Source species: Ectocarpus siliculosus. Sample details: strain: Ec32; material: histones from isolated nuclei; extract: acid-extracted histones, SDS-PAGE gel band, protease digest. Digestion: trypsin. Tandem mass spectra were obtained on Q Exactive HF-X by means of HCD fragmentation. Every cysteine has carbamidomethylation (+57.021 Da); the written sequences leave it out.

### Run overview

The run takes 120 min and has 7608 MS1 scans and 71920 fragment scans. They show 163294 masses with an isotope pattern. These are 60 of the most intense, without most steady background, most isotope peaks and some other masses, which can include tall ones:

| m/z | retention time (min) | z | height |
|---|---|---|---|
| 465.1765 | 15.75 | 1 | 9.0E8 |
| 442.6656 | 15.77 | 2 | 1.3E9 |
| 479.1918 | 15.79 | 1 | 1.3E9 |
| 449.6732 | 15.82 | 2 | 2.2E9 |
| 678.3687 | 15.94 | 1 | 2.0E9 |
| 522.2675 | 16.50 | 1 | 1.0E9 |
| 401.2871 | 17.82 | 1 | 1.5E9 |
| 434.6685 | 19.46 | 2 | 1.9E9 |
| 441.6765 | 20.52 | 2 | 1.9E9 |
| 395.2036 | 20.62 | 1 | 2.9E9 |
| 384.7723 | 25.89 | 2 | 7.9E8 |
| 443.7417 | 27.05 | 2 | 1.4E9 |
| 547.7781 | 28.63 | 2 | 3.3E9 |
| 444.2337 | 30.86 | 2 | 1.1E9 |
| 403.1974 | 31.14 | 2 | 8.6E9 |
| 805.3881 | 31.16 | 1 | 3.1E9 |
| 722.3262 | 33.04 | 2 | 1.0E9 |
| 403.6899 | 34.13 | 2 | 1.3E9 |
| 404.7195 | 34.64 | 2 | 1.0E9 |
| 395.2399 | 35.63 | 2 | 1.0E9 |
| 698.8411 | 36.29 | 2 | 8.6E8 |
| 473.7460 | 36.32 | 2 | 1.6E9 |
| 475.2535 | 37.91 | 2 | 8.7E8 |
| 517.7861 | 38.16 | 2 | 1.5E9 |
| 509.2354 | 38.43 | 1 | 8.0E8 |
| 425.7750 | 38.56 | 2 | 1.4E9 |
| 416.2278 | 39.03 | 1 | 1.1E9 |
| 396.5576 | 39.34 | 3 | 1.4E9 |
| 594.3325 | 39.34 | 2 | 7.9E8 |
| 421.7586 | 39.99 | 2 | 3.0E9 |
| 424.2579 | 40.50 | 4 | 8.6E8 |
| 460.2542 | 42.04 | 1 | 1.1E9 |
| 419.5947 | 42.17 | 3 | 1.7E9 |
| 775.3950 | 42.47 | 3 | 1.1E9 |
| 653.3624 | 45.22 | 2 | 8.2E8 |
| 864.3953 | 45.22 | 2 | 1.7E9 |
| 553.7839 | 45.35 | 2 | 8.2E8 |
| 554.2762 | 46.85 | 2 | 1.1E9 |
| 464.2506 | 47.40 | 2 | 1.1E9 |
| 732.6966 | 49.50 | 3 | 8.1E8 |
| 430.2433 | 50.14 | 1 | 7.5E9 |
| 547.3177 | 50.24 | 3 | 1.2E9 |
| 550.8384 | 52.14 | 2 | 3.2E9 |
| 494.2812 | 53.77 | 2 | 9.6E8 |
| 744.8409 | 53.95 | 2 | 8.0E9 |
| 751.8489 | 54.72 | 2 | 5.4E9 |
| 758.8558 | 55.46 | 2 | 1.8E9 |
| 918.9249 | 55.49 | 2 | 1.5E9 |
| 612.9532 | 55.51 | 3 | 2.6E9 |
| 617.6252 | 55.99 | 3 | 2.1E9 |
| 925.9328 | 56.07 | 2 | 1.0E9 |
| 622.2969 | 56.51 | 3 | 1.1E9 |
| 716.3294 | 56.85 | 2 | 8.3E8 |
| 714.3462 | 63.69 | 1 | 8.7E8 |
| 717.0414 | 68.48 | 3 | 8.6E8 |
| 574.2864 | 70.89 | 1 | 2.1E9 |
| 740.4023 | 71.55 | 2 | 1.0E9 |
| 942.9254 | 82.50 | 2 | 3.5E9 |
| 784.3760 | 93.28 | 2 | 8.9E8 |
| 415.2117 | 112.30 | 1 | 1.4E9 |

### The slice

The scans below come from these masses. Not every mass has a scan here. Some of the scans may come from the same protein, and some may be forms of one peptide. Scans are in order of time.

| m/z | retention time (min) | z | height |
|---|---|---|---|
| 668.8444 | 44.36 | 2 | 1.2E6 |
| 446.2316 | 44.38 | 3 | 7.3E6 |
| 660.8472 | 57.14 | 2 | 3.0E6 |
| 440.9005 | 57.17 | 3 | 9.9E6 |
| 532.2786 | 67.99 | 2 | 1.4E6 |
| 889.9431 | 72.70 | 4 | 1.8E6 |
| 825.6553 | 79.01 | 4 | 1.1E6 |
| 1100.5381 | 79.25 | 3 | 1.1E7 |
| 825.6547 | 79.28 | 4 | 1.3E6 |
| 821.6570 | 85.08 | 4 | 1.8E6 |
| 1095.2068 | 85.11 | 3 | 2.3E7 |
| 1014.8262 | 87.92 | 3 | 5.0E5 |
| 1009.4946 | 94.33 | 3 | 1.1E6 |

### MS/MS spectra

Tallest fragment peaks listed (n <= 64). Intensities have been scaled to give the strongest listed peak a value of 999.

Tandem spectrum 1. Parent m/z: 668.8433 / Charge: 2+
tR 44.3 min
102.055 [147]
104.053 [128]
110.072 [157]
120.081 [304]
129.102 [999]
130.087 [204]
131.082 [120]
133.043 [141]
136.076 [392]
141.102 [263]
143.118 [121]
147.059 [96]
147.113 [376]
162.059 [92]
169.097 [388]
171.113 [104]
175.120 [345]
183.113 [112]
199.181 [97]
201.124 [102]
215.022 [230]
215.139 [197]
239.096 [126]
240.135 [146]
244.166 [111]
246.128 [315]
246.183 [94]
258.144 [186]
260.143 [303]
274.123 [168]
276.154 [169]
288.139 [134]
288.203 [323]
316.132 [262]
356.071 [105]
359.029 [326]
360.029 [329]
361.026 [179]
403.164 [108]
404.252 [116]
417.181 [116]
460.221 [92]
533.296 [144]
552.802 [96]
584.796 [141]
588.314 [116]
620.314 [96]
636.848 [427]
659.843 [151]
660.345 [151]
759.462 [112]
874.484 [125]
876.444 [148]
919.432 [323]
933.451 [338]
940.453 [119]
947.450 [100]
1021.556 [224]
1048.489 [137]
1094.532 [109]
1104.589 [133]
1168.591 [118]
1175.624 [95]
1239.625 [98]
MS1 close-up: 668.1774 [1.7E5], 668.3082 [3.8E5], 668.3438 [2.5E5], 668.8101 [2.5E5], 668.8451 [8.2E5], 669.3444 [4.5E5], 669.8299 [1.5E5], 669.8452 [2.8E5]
Interpretation: PAM[Oxidation]FDLIEKEK
Assignment confidence: 0.99
Source protein: Serine hydroxymethyltransferase (SHMT2, D8LFD6)
What each peak is: E immonium 102.06, M immonium 104.05, F immonium 120.08, y1-H2O 129.10, y1-NH3 130.09, a2 141.10, y1 147.11, b2 169.10, y2-H2O 258.14, y2 276.15, a3 288.14, b3 316.13, y3 404.25, y4 533.30, y9-CH4SO++ 552.80, y9++ 584.80, y10-CH4SO++ 588.31, y10++ 620.31, p-CH4SO++ 636.85, p-H2O++ 659.84, p-H2O++ 13C 660.35, y6 759.46, y7 874.48, b8 933.45, y8 1021.56, y9-CH4SO 1104.59, y9 1168.59, y10-CH4SO 1175.62, y10 1239.63

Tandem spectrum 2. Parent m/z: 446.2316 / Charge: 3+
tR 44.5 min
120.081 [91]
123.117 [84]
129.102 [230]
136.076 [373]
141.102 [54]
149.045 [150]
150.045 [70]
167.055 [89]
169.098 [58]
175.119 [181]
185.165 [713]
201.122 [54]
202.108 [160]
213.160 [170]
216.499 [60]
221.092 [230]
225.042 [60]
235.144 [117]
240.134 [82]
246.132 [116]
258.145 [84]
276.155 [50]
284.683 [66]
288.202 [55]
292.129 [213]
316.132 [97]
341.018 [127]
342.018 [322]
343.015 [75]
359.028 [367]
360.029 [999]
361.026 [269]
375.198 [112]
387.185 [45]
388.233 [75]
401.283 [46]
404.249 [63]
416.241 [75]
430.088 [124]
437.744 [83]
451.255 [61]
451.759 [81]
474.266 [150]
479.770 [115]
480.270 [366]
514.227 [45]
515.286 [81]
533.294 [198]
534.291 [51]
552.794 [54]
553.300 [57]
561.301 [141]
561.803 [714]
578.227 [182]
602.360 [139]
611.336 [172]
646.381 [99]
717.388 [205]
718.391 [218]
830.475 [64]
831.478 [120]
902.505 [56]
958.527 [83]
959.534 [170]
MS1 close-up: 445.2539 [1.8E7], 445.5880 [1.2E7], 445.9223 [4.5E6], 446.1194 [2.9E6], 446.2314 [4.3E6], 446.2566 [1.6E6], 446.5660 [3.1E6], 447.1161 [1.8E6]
Same neutral mass as scan 1, at another charge and at about the same time. The peaks in common include scan 1's b2, b3, y2, y3 and y4.
Interpretation: PAM[Oxidation]FDLIEKEK
Assignment confidence: 0.90
Source protein: Serine hydroxymethyltransferase (SHMT2, D8LFD6)
What each peak is: F immonium 120.08, y1-H2O 129.10, a2 141.10, b2 169.10, y2-H2O 258.15, y2 276.16, b3 316.13, y3 404.25, y7++ 437.74, b5-CH4SO 514.23, y4-H2O 515.29, y4 533.29, b5 578.23, y5 646.38

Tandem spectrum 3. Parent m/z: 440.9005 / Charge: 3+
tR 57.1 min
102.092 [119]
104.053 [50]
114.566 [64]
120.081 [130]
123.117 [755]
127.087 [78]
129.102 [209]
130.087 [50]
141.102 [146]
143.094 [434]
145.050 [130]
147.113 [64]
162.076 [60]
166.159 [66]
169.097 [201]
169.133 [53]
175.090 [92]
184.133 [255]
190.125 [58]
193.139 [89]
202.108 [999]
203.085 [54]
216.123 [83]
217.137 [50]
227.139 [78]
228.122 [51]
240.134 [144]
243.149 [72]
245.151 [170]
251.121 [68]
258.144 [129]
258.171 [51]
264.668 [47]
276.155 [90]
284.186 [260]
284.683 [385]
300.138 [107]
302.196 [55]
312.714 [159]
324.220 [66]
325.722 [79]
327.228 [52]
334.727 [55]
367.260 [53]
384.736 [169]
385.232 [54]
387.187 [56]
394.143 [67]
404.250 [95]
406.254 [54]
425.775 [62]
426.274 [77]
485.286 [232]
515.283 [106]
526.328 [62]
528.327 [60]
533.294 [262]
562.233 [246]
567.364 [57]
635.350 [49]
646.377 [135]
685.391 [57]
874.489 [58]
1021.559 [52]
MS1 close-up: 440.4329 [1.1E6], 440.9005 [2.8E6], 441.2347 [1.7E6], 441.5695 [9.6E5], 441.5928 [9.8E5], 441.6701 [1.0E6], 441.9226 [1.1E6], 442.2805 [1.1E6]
Relative to scan 1, this peptide measures about 15.99 Da lighter. Recurring here: that scan's b2, y1, y2, y3, y4, y7 and y8. Moved by the same mass: scan 1's b3 to 300.14.
Interpretation: PAMFDLIEKEK
Assignment confidence: 0.99
Source protein: Serine hydroxymethyltransferase (SHMT2, D8LFD6)
What each peak is: M immonium 104.05, F immonium 120.08, y1-H2O 129.10, y1-NH3 130.09, a2 141.10, y1 147.11, b2 169.10, y2-H2O 258.14, y2 276.16, b3 300.14, EKE internal 387.19, MFD internal 394.14, y3 404.25, y4-H2O 515.28, y4 533.29, b5 562.23, y5 646.38, y7 874.49, y8 1021.56

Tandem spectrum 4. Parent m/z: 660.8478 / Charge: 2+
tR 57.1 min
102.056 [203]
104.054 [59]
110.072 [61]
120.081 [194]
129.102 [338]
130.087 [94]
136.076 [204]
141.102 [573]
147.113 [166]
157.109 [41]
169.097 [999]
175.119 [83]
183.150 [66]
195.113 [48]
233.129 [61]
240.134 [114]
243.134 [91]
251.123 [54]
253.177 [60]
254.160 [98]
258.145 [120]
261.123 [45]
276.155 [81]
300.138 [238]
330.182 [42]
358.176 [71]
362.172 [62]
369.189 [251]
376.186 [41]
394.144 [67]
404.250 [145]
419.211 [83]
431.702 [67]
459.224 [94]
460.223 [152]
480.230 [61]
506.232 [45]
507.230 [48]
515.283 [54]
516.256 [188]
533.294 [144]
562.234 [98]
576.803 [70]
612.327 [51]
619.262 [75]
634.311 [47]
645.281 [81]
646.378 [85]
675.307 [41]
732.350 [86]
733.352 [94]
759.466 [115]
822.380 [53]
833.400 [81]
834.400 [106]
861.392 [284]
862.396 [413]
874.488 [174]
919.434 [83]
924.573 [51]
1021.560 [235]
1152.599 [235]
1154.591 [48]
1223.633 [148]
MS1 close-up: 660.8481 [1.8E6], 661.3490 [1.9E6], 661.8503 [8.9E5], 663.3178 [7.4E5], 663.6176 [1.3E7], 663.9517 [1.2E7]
Same neutral mass as scan 3, at another charge and at about the same time. Shared peaks include that scan's b5, y1, y2, y3, y4, y5, y7 and y8.
Interpretation: PAMFDLIEKEK
Assignment confidence: 0.99
Source protein: Serine hydroxymethyltransferase (SHMT2, D8LFD6)
What each peak is: E immonium 102.06, M immonium 104.05, F immonium 120.08, y1-H2O 129.10, y1-NH3 130.09, a2 141.10, y1 147.11, b2 169.10, IE internal 243.13, y2-H2O 258.15, y2 276.16, b3 300.14, FDL internal 376.19, MFD internal 394.14, y3 404.25, MFDL internal 507.23, y4-H2O 515.28, y4 533.29, b5 562.23, y9++ 576.80, y10++ 612.33, y5 646.38, y6 759.47, y7 874.49, y8 1021.56, y9 1152.60, y10 1223.63

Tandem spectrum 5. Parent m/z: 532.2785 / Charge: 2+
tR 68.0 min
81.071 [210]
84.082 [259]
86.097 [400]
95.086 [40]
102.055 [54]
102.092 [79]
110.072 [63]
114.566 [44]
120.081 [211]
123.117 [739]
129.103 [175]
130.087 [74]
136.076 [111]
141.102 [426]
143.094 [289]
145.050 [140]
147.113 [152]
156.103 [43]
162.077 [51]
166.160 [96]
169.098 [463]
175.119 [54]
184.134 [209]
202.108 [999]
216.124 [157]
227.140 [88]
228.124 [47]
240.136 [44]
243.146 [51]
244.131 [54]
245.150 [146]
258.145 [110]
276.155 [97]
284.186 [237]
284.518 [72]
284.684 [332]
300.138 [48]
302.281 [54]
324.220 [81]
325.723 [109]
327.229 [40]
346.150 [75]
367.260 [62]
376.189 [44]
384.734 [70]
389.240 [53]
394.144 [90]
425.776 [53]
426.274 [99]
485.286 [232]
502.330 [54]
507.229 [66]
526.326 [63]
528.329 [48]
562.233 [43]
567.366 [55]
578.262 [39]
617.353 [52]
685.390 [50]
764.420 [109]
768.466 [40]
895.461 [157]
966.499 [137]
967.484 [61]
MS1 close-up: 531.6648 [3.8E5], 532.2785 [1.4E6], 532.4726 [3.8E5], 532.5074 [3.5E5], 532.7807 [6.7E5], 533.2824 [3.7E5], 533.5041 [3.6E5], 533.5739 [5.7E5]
Relative to scan 3, the neutral mass is about 257.14 Da lighter. The peaks in common include scan 3's b2, b3, b5, y1 and y2. Shifted by that mass: scan 3's y5 to 389.24 (y3 here), y7 to 617.35 (y5 here), y8 to 764.42 (y6 here).
Interpretation: PAMFDLIEK
Assignment confidence: 0.99
Source protein: Serine hydroxymethyltransferase (SHMT2, D8LFD6)
What each peak is: K-NH3 immonium 84.08, L/I immonium 86.10, E immonium 102.06, F immonium 120.08, y1-H2O 129.10, y1-NH3 130.09, a2 141.10, y1 147.11, b2 169.10, y2-H2O 258.15, y2 276.16, b3 300.14, FDL internal 376.19, y3 389.24, MFD internal 394.14, MFDL internal 507.23, b5 562.23, y5 617.35, y6 764.42, y7 895.46, y8 966.50

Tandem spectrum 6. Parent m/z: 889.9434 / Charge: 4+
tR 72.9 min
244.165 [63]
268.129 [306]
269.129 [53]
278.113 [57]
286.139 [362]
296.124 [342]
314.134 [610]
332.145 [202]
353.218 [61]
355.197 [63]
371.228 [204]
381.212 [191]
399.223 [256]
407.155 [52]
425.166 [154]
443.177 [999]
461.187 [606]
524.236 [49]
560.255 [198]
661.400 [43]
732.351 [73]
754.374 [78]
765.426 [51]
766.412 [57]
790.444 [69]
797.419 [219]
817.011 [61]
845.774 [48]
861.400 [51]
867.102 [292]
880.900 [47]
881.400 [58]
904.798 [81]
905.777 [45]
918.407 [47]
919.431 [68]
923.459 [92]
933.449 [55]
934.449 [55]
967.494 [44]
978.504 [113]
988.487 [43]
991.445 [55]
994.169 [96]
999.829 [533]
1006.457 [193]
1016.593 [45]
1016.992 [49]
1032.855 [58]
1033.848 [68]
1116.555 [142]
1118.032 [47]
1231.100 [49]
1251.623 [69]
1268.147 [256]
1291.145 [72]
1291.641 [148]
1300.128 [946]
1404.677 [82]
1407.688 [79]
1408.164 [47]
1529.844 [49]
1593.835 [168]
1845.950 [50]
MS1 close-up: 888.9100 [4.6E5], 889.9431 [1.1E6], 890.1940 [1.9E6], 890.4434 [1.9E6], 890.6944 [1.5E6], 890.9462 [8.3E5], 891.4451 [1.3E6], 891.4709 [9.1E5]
Interpretation: [Acetyl]-STTEVPSTLPGNVSLADHDPAM[Oxidation]FDLIEKEKTR
Assignment confidence: 0.90
Source protein: Serine hydroxymethyltransferase (SHMT2, D8LFD6)
What each peak is: PST-H2O internal 268.13, PST internal 286.14, b3-H2O 314.13, b3 332.15, IEK-H2O internal 353.22, IEK internal 371.23, PSTL internal 399.22, b4-H2O 443.18, b4 461.19, b5 560.26, y5 661.40, y6 790.44, y13++ 797.42, y23+++ 867.10, y24+++ 904.80, y15++ 923.46, y26+++ 967.49, y27+++ 999.83, y8 1016.59, y28+++ 1032.86, y19++ 1116.56, y22++ 1251.62, y23-CH4SO++ 1268.15, y23-H2O++ 1291.15, y23-NH3++ 1291.64, y23++ 1300.13, y13 1593.84, y15 1845.95

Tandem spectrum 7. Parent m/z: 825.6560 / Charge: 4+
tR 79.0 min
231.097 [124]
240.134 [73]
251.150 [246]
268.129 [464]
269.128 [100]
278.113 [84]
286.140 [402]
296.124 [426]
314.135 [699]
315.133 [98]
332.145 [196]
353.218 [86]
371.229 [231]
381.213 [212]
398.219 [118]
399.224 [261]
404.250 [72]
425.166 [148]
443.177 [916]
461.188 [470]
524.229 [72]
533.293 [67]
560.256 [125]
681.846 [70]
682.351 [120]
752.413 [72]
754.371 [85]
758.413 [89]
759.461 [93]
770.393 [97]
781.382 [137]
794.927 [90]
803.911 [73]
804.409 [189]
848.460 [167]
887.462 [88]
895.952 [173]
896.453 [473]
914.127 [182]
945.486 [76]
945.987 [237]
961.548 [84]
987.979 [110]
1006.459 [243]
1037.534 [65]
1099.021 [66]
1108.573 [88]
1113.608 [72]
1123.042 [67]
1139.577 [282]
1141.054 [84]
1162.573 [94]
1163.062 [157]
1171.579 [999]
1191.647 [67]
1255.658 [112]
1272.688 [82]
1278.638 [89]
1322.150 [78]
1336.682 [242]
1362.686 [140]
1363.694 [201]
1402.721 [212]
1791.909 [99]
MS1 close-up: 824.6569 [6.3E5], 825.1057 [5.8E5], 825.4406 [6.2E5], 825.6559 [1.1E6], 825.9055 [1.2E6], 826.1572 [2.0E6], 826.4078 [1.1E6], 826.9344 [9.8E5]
Compared with scan 6, this peptide measures about 257.15 Da lighter. The peaks in common include scan 6's b3, b4 and b5. Shifted by that mass, divided by the ion's charge: that scan's y5 to 404.25 (y3 here), y6 to 533.29 (y4 here), y8 to 759.46 (y6 here), y13 to 1336.68 (y11 here), y19++ to 987.98 (y17++ here).
Interpretation: [Acetyl]-STTEVPSTLPGNVSLADHDPAM[Oxidation]FDLIEKEK
Assignment confidence: 0.90
Source protein: Serine hydroxymethyltransferase (SHMT2, D8LFD6)
What each peak is: b2 231.10, PST-H2O internal 268.13, PST internal 286.14, b3-H2O 314.14, b3 332.15, y6-H2O++ 371.23, PSTL internal 399.22, y3 404.25, b4-H2O 443.18, b4 461.19, y4 533.29, b5 560.26, y6 759.46, y21+++ 781.38, y25+++ 914.13, y17++ 987.98, y20++ 1123.04, y21-CH4SO++ 1139.58, y21-H2O++ 1162.57, y21-NH3++ 1163.06, y21++ 1171.58, y11-CH4SO 1272.69, y23++ 1278.64, y24++ 1322.15, y11 1336.68

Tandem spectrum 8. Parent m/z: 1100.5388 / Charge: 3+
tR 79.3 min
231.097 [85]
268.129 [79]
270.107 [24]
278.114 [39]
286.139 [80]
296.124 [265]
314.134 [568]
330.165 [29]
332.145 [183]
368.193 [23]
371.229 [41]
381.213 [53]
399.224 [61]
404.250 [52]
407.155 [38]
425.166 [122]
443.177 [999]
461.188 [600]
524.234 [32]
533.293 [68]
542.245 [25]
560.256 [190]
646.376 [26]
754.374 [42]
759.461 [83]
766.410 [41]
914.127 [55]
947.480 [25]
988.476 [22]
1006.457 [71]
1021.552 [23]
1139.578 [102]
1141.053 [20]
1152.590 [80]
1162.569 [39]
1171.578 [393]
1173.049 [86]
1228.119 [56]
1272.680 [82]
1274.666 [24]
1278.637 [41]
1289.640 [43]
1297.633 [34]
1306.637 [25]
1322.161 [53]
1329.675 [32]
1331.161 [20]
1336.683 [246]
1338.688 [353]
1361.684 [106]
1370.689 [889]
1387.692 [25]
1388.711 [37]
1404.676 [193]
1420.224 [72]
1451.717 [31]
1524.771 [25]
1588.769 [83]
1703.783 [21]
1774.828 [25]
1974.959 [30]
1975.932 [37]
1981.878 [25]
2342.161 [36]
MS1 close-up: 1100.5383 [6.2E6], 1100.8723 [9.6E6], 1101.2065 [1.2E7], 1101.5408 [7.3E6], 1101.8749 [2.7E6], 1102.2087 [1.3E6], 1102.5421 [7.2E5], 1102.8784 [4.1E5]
Same neutral mass as scan 7, in a different charge state and at about the same time. Shared peaks include that scan's b5, y3, y4, y6, y11, y21++, y23++ and y24++.
Interpretation: [Acetyl]-STTEVPSTLPGNVSLADHDPAM[Oxidation]FDLIEKEK
Assignment confidence: 0.99
Source protein: Serine hydroxymethyltransferase (SHMT2, D8LFD6)
What each peak is: b2 231.10, PST-H2O internal 268.13, PST internal 286.14, b3-H2O 314.13, TEV internal 330.17, b3 332.15, PGNV internal 368.19, y6-H2O++ 371.23, PSTL internal 399.22, y3 404.25, b4-H2O 443.18, b4 461.19, y4 533.29, b5-H2O 542.25, b5 560.26, y5 646.38, y6 759.46, y8 1021.55, y21-CH4SO++ 1139.58, y21-H2O++ 1162.57, y21++ 1171.58, y22++ 1228.12, y11-CH4SO 1272.68, y23++ 1278.64, y24++ 1322.16, y11 1336.68, y25-CH4SO++ 1338.69, y25-H2O++ 1361.68, y25++ 1370.69, y26++ 1420.22, y12 1451.72, y13-CH4SO 1524.77, y13 1588.77, y14 1703.78, y15 1774.83, y17 1974.96, y21 2342.16

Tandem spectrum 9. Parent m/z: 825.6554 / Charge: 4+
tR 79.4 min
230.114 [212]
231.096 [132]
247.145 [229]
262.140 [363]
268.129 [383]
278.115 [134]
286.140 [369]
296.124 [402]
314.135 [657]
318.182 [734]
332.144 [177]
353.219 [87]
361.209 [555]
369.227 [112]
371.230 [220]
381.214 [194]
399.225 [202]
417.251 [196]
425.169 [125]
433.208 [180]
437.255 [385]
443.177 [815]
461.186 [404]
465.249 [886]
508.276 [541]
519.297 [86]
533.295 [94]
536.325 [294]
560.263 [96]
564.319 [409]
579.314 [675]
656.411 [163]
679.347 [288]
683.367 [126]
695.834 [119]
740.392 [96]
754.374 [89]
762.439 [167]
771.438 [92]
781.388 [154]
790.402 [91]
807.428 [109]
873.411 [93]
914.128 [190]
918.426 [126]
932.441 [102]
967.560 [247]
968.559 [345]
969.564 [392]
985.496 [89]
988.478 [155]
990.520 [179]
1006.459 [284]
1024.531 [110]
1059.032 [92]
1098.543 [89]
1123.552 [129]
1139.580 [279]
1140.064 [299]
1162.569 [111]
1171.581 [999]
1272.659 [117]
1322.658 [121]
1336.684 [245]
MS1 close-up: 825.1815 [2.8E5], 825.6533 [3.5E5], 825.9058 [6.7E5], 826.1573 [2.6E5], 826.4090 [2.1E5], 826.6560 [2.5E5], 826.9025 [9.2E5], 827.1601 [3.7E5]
The same neutral mass as scan 8, at another charge and at about the same time. The peaks in common include scan 8's b2, b3, b4, b5, y4, y11 and y21++.
Interpretation: [Acetyl]-STTEVPSTLPGNVSLADHDPAM[Oxidation]FDLIEKEK
Assignment confidence: 0.60
Source protein: Serine hydroxymethyltransferase (SHMT2, D8LFD6), if the peptide is right
What each peak is: b2 231.10, PST-H2O internal 268.13, PST internal 286.14, b3-H2O 314.14, b3 332.14, y6-H2O++ 371.23, PSTL internal 399.23, b4-H2O 443.18, b4 461.19, y4 533.30, b5 560.26, y21+++ 781.39, y25+++ 914.13, y21-CH4SO++ 1139.58, y21-H2O++ 1162.57, y21++ 1171.58, y11 1336.68

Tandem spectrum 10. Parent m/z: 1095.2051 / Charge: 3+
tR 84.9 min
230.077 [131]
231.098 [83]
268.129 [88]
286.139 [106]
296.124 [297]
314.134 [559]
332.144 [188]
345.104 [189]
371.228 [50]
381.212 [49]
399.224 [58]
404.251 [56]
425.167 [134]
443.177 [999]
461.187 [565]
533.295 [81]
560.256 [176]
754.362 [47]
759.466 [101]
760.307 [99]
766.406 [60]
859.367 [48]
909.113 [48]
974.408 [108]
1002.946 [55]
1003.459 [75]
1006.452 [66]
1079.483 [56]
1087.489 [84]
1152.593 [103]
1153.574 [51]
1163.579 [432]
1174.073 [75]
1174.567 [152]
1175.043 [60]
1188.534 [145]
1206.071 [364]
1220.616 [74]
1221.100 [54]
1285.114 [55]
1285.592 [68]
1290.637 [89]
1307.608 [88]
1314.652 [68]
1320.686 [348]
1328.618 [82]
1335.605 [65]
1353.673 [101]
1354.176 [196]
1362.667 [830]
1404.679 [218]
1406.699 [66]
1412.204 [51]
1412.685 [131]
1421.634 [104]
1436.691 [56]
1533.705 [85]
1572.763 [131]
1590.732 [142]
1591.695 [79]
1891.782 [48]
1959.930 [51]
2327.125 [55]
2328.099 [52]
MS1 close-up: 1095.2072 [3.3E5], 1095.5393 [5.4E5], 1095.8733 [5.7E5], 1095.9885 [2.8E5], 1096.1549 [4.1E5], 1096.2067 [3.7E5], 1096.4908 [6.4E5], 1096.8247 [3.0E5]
Compared with scan 8, the neutral mass is about 16.00 Da lighter. Recurring here: scan 8's b2, b3, b4, b5, y3, y4 and y6. Shifted by that mass, divided by the ion's charge: that scan's y11 to 1320.69, y13 to 1572.76, y21++ to 1163.58, y25++ to 1362.67, y26++ to 1412.20.
Interpretation: [Acetyl]-STTEVPSTLPGNVSLADHDPAMFDLIEKEK
Assignment confidence: 0.90
Source protein: Serine hydroxymethyltransferase (SHMT2, D8LFD6)
What each peak is: b2 231.10, PST-H2O internal 268.13, PST internal 286.14, b3-H2O 314.13, b3 332.14, y6-H2O++ 371.23, PSTL internal 399.22, y3 404.25, b4-H2O 443.18, b4 461.19, y4 533.30, b5 560.26, y6 759.47, y9 1152.59, y21++ 1163.58, y11 1320.69, y25-H2O++ 1353.67, y25-NH3++ 1354.18, y25++ 1362.67, y26++ 1412.20, b14 1412.69, y13 1572.76

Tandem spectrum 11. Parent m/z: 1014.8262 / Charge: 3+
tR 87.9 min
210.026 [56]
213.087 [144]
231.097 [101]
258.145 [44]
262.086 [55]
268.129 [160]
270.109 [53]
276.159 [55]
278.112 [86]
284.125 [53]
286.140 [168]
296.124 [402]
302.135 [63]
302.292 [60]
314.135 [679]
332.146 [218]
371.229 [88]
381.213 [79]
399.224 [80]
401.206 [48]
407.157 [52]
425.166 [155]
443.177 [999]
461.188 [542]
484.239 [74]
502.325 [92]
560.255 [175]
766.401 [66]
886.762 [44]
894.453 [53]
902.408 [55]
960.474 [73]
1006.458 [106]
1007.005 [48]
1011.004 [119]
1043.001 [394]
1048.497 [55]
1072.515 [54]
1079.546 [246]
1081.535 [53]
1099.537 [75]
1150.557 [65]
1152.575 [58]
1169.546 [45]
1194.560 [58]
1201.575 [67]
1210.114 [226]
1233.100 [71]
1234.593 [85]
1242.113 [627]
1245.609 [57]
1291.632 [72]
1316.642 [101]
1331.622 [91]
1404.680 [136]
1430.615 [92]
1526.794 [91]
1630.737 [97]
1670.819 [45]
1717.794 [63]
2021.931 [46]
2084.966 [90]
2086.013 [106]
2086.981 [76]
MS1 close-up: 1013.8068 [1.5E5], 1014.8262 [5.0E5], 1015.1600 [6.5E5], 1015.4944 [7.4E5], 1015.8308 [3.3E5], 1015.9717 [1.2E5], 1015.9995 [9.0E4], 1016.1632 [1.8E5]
Relative to scan 8, this peptide measures about 257.14 Da lighter. The peaks in common include scan 8's b2, b3, b4 and b5. Shifted by that mass: that scan's y4 to 276.16 (y2 here), y6 to 502.33 (y4 here), y11 to 1079.55 (y9 here), y12 to 1194.56 (y10 here), y13 to 1331.62 (y11 here).
Interpretation: [Acetyl]-STTEVPSTLPGNVSLADHDPAM[Oxidation]FDLIEK
Assignment confidence: 0.90
Source protein: Serine hydroxymethyltransferase (SHMT2, D8LFD6)
What each peak is: b2-H2O 213.09, b2 231.10, y2-H2O 258.15, PST-H2O internal 268.13, y2 276.16, DPA internal 284.13, PST internal 286.14, b3-H2O 314.14, b3 332.15, y3-H2O 371.23, PSTL internal 399.22, b4-H2O 443.18, b4 461.19, y4 502.33, b5 560.26, y19-CH4SO++ 1011.00, y19++ 1043.00, y9 1079.55, y20++ 1099.54, y10 1194.56, y23-CH4SO++ 1210.11, y23-H2O++ 1233.10, y23++ 1242.11, y24++ 1291.63, y11 1331.62, y15 1717.79, y19 2084.97

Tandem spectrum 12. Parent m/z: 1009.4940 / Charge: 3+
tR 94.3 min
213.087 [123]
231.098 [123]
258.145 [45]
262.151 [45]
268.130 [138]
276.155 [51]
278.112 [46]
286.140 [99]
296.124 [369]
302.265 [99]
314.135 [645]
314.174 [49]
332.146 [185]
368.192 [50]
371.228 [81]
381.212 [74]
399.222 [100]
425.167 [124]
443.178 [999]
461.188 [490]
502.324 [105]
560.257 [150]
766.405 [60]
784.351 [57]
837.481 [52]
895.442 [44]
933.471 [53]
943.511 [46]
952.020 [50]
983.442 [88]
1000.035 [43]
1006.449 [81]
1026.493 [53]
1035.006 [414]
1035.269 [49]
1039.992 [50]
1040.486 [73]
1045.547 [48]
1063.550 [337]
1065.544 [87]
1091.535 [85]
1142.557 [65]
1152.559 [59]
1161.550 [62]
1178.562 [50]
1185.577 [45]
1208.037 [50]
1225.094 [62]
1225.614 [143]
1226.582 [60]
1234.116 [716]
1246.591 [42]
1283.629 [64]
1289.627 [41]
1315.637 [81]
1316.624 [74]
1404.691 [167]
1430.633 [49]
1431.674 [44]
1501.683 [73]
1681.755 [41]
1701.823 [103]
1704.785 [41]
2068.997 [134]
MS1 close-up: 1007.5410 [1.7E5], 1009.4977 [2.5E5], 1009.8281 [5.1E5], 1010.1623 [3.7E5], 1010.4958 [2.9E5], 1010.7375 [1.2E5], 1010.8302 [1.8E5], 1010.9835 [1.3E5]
Relative to scan 11, this peptide measures about 16.00 Da lighter. The peaks in common include scan 11's b2, b3, b4, b5, y2 and y4. Moved by the same mass: that scan's y9 to 1063.55, y10 to 1178.56, y11 to 1315.64, y15 to 1701.82, y19 to 2069.00.
Interpretation: [Acetyl]-STTEVPSTLPGNVSLADHDPAMFDLIEK
Assignment confidence: 0.99
Source protein: Serine hydroxymethyltransferase (SHMT2, D8LFD6)
What each peak is: b2-H2O 213.09, b2 231.10, y2-H2O 258.15, PST-H2O internal 268.13, y2 276.16, PST internal 286.14, b3-H2O 314.14, b3 332.15, PGNV internal 368.19, y3-H2O 371.23, PSTL internal 399.22, b4-H2O 443.18, b4 461.19, y4 502.32, b5 560.26, y19-NH3++ 1026.49, y19++ 1035.01, y9-H2O 1045.55, y9 1063.55, y20++ 1091.54, y10-NH3 1161.55, y10 1178.56, y22++ 1185.58, y23-H2O++ 1225.09, y23-NH3++ 1225.61, b12 1226.58, y23++ 1234.12, y24++ 1283.63, y11 1315.64, b27-H2O++ 1431.67, y13 1501.68, y15 1701.82, y19 2069.00

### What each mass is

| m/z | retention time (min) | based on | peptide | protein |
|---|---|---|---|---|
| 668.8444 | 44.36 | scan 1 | PAM[Oxidation]FDLIEKEK | SHMT2 |
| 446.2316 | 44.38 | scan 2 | PAM[Oxidation]FDLIEKEK | SHMT2 |
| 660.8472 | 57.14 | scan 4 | PAMFDLIEKEK | SHMT2 |
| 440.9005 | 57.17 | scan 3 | PAMFDLIEKEK | SHMT2 |
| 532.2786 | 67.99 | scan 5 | PAMFDLIEK | SHMT2 |
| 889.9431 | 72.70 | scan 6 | [Acetyl]-STTEVPSTLPGNVSLADHDPAM[Oxidation]FDLIEKEKTR | SHMT2 |
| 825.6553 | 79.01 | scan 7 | [Acetyl]-STTEVPSTLPGNVSLADHDPAM[Oxidation]FDLIEKEK | SHMT2 |
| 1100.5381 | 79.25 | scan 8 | [Acetyl]-STTEVPSTLPGNVSLADHDPAM[Oxidation]FDLIEKEK | SHMT2 |
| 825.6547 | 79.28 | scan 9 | [Acetyl]-STTEVPSTLPGNVSLADHDPAM[Oxidation]FDLIEKEK (uncertain) | SHMT2, if the peptide is right |
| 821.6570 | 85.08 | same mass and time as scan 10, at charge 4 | [Acetyl]-STTEVPSTLPGNVSLADHDPAMFDLIEKEK | SHMT2 |
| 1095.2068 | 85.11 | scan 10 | [Acetyl]-STTEVPSTLPGNVSLADHDPAMFDLIEKEK | SHMT2 |
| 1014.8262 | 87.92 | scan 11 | [Acetyl]-STTEVPSTLPGNVSLADHDPAM[Oxidation]FDLIEK | SHMT2 |
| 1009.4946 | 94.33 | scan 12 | [Acetyl]-STTEVPSTLPGNVSLADHDPAMFDLIEK | SHMT2 |

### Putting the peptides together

- Scans 1, 2, 3, 4, 5, 6, 7, 8, 10, 11 and 12: 5 peptides of Serine hydroxymethyltransferase (SHMT2, D8LFD6). These scans cover residues 2-33 of its 471 residues. Scan 9 may belong here too.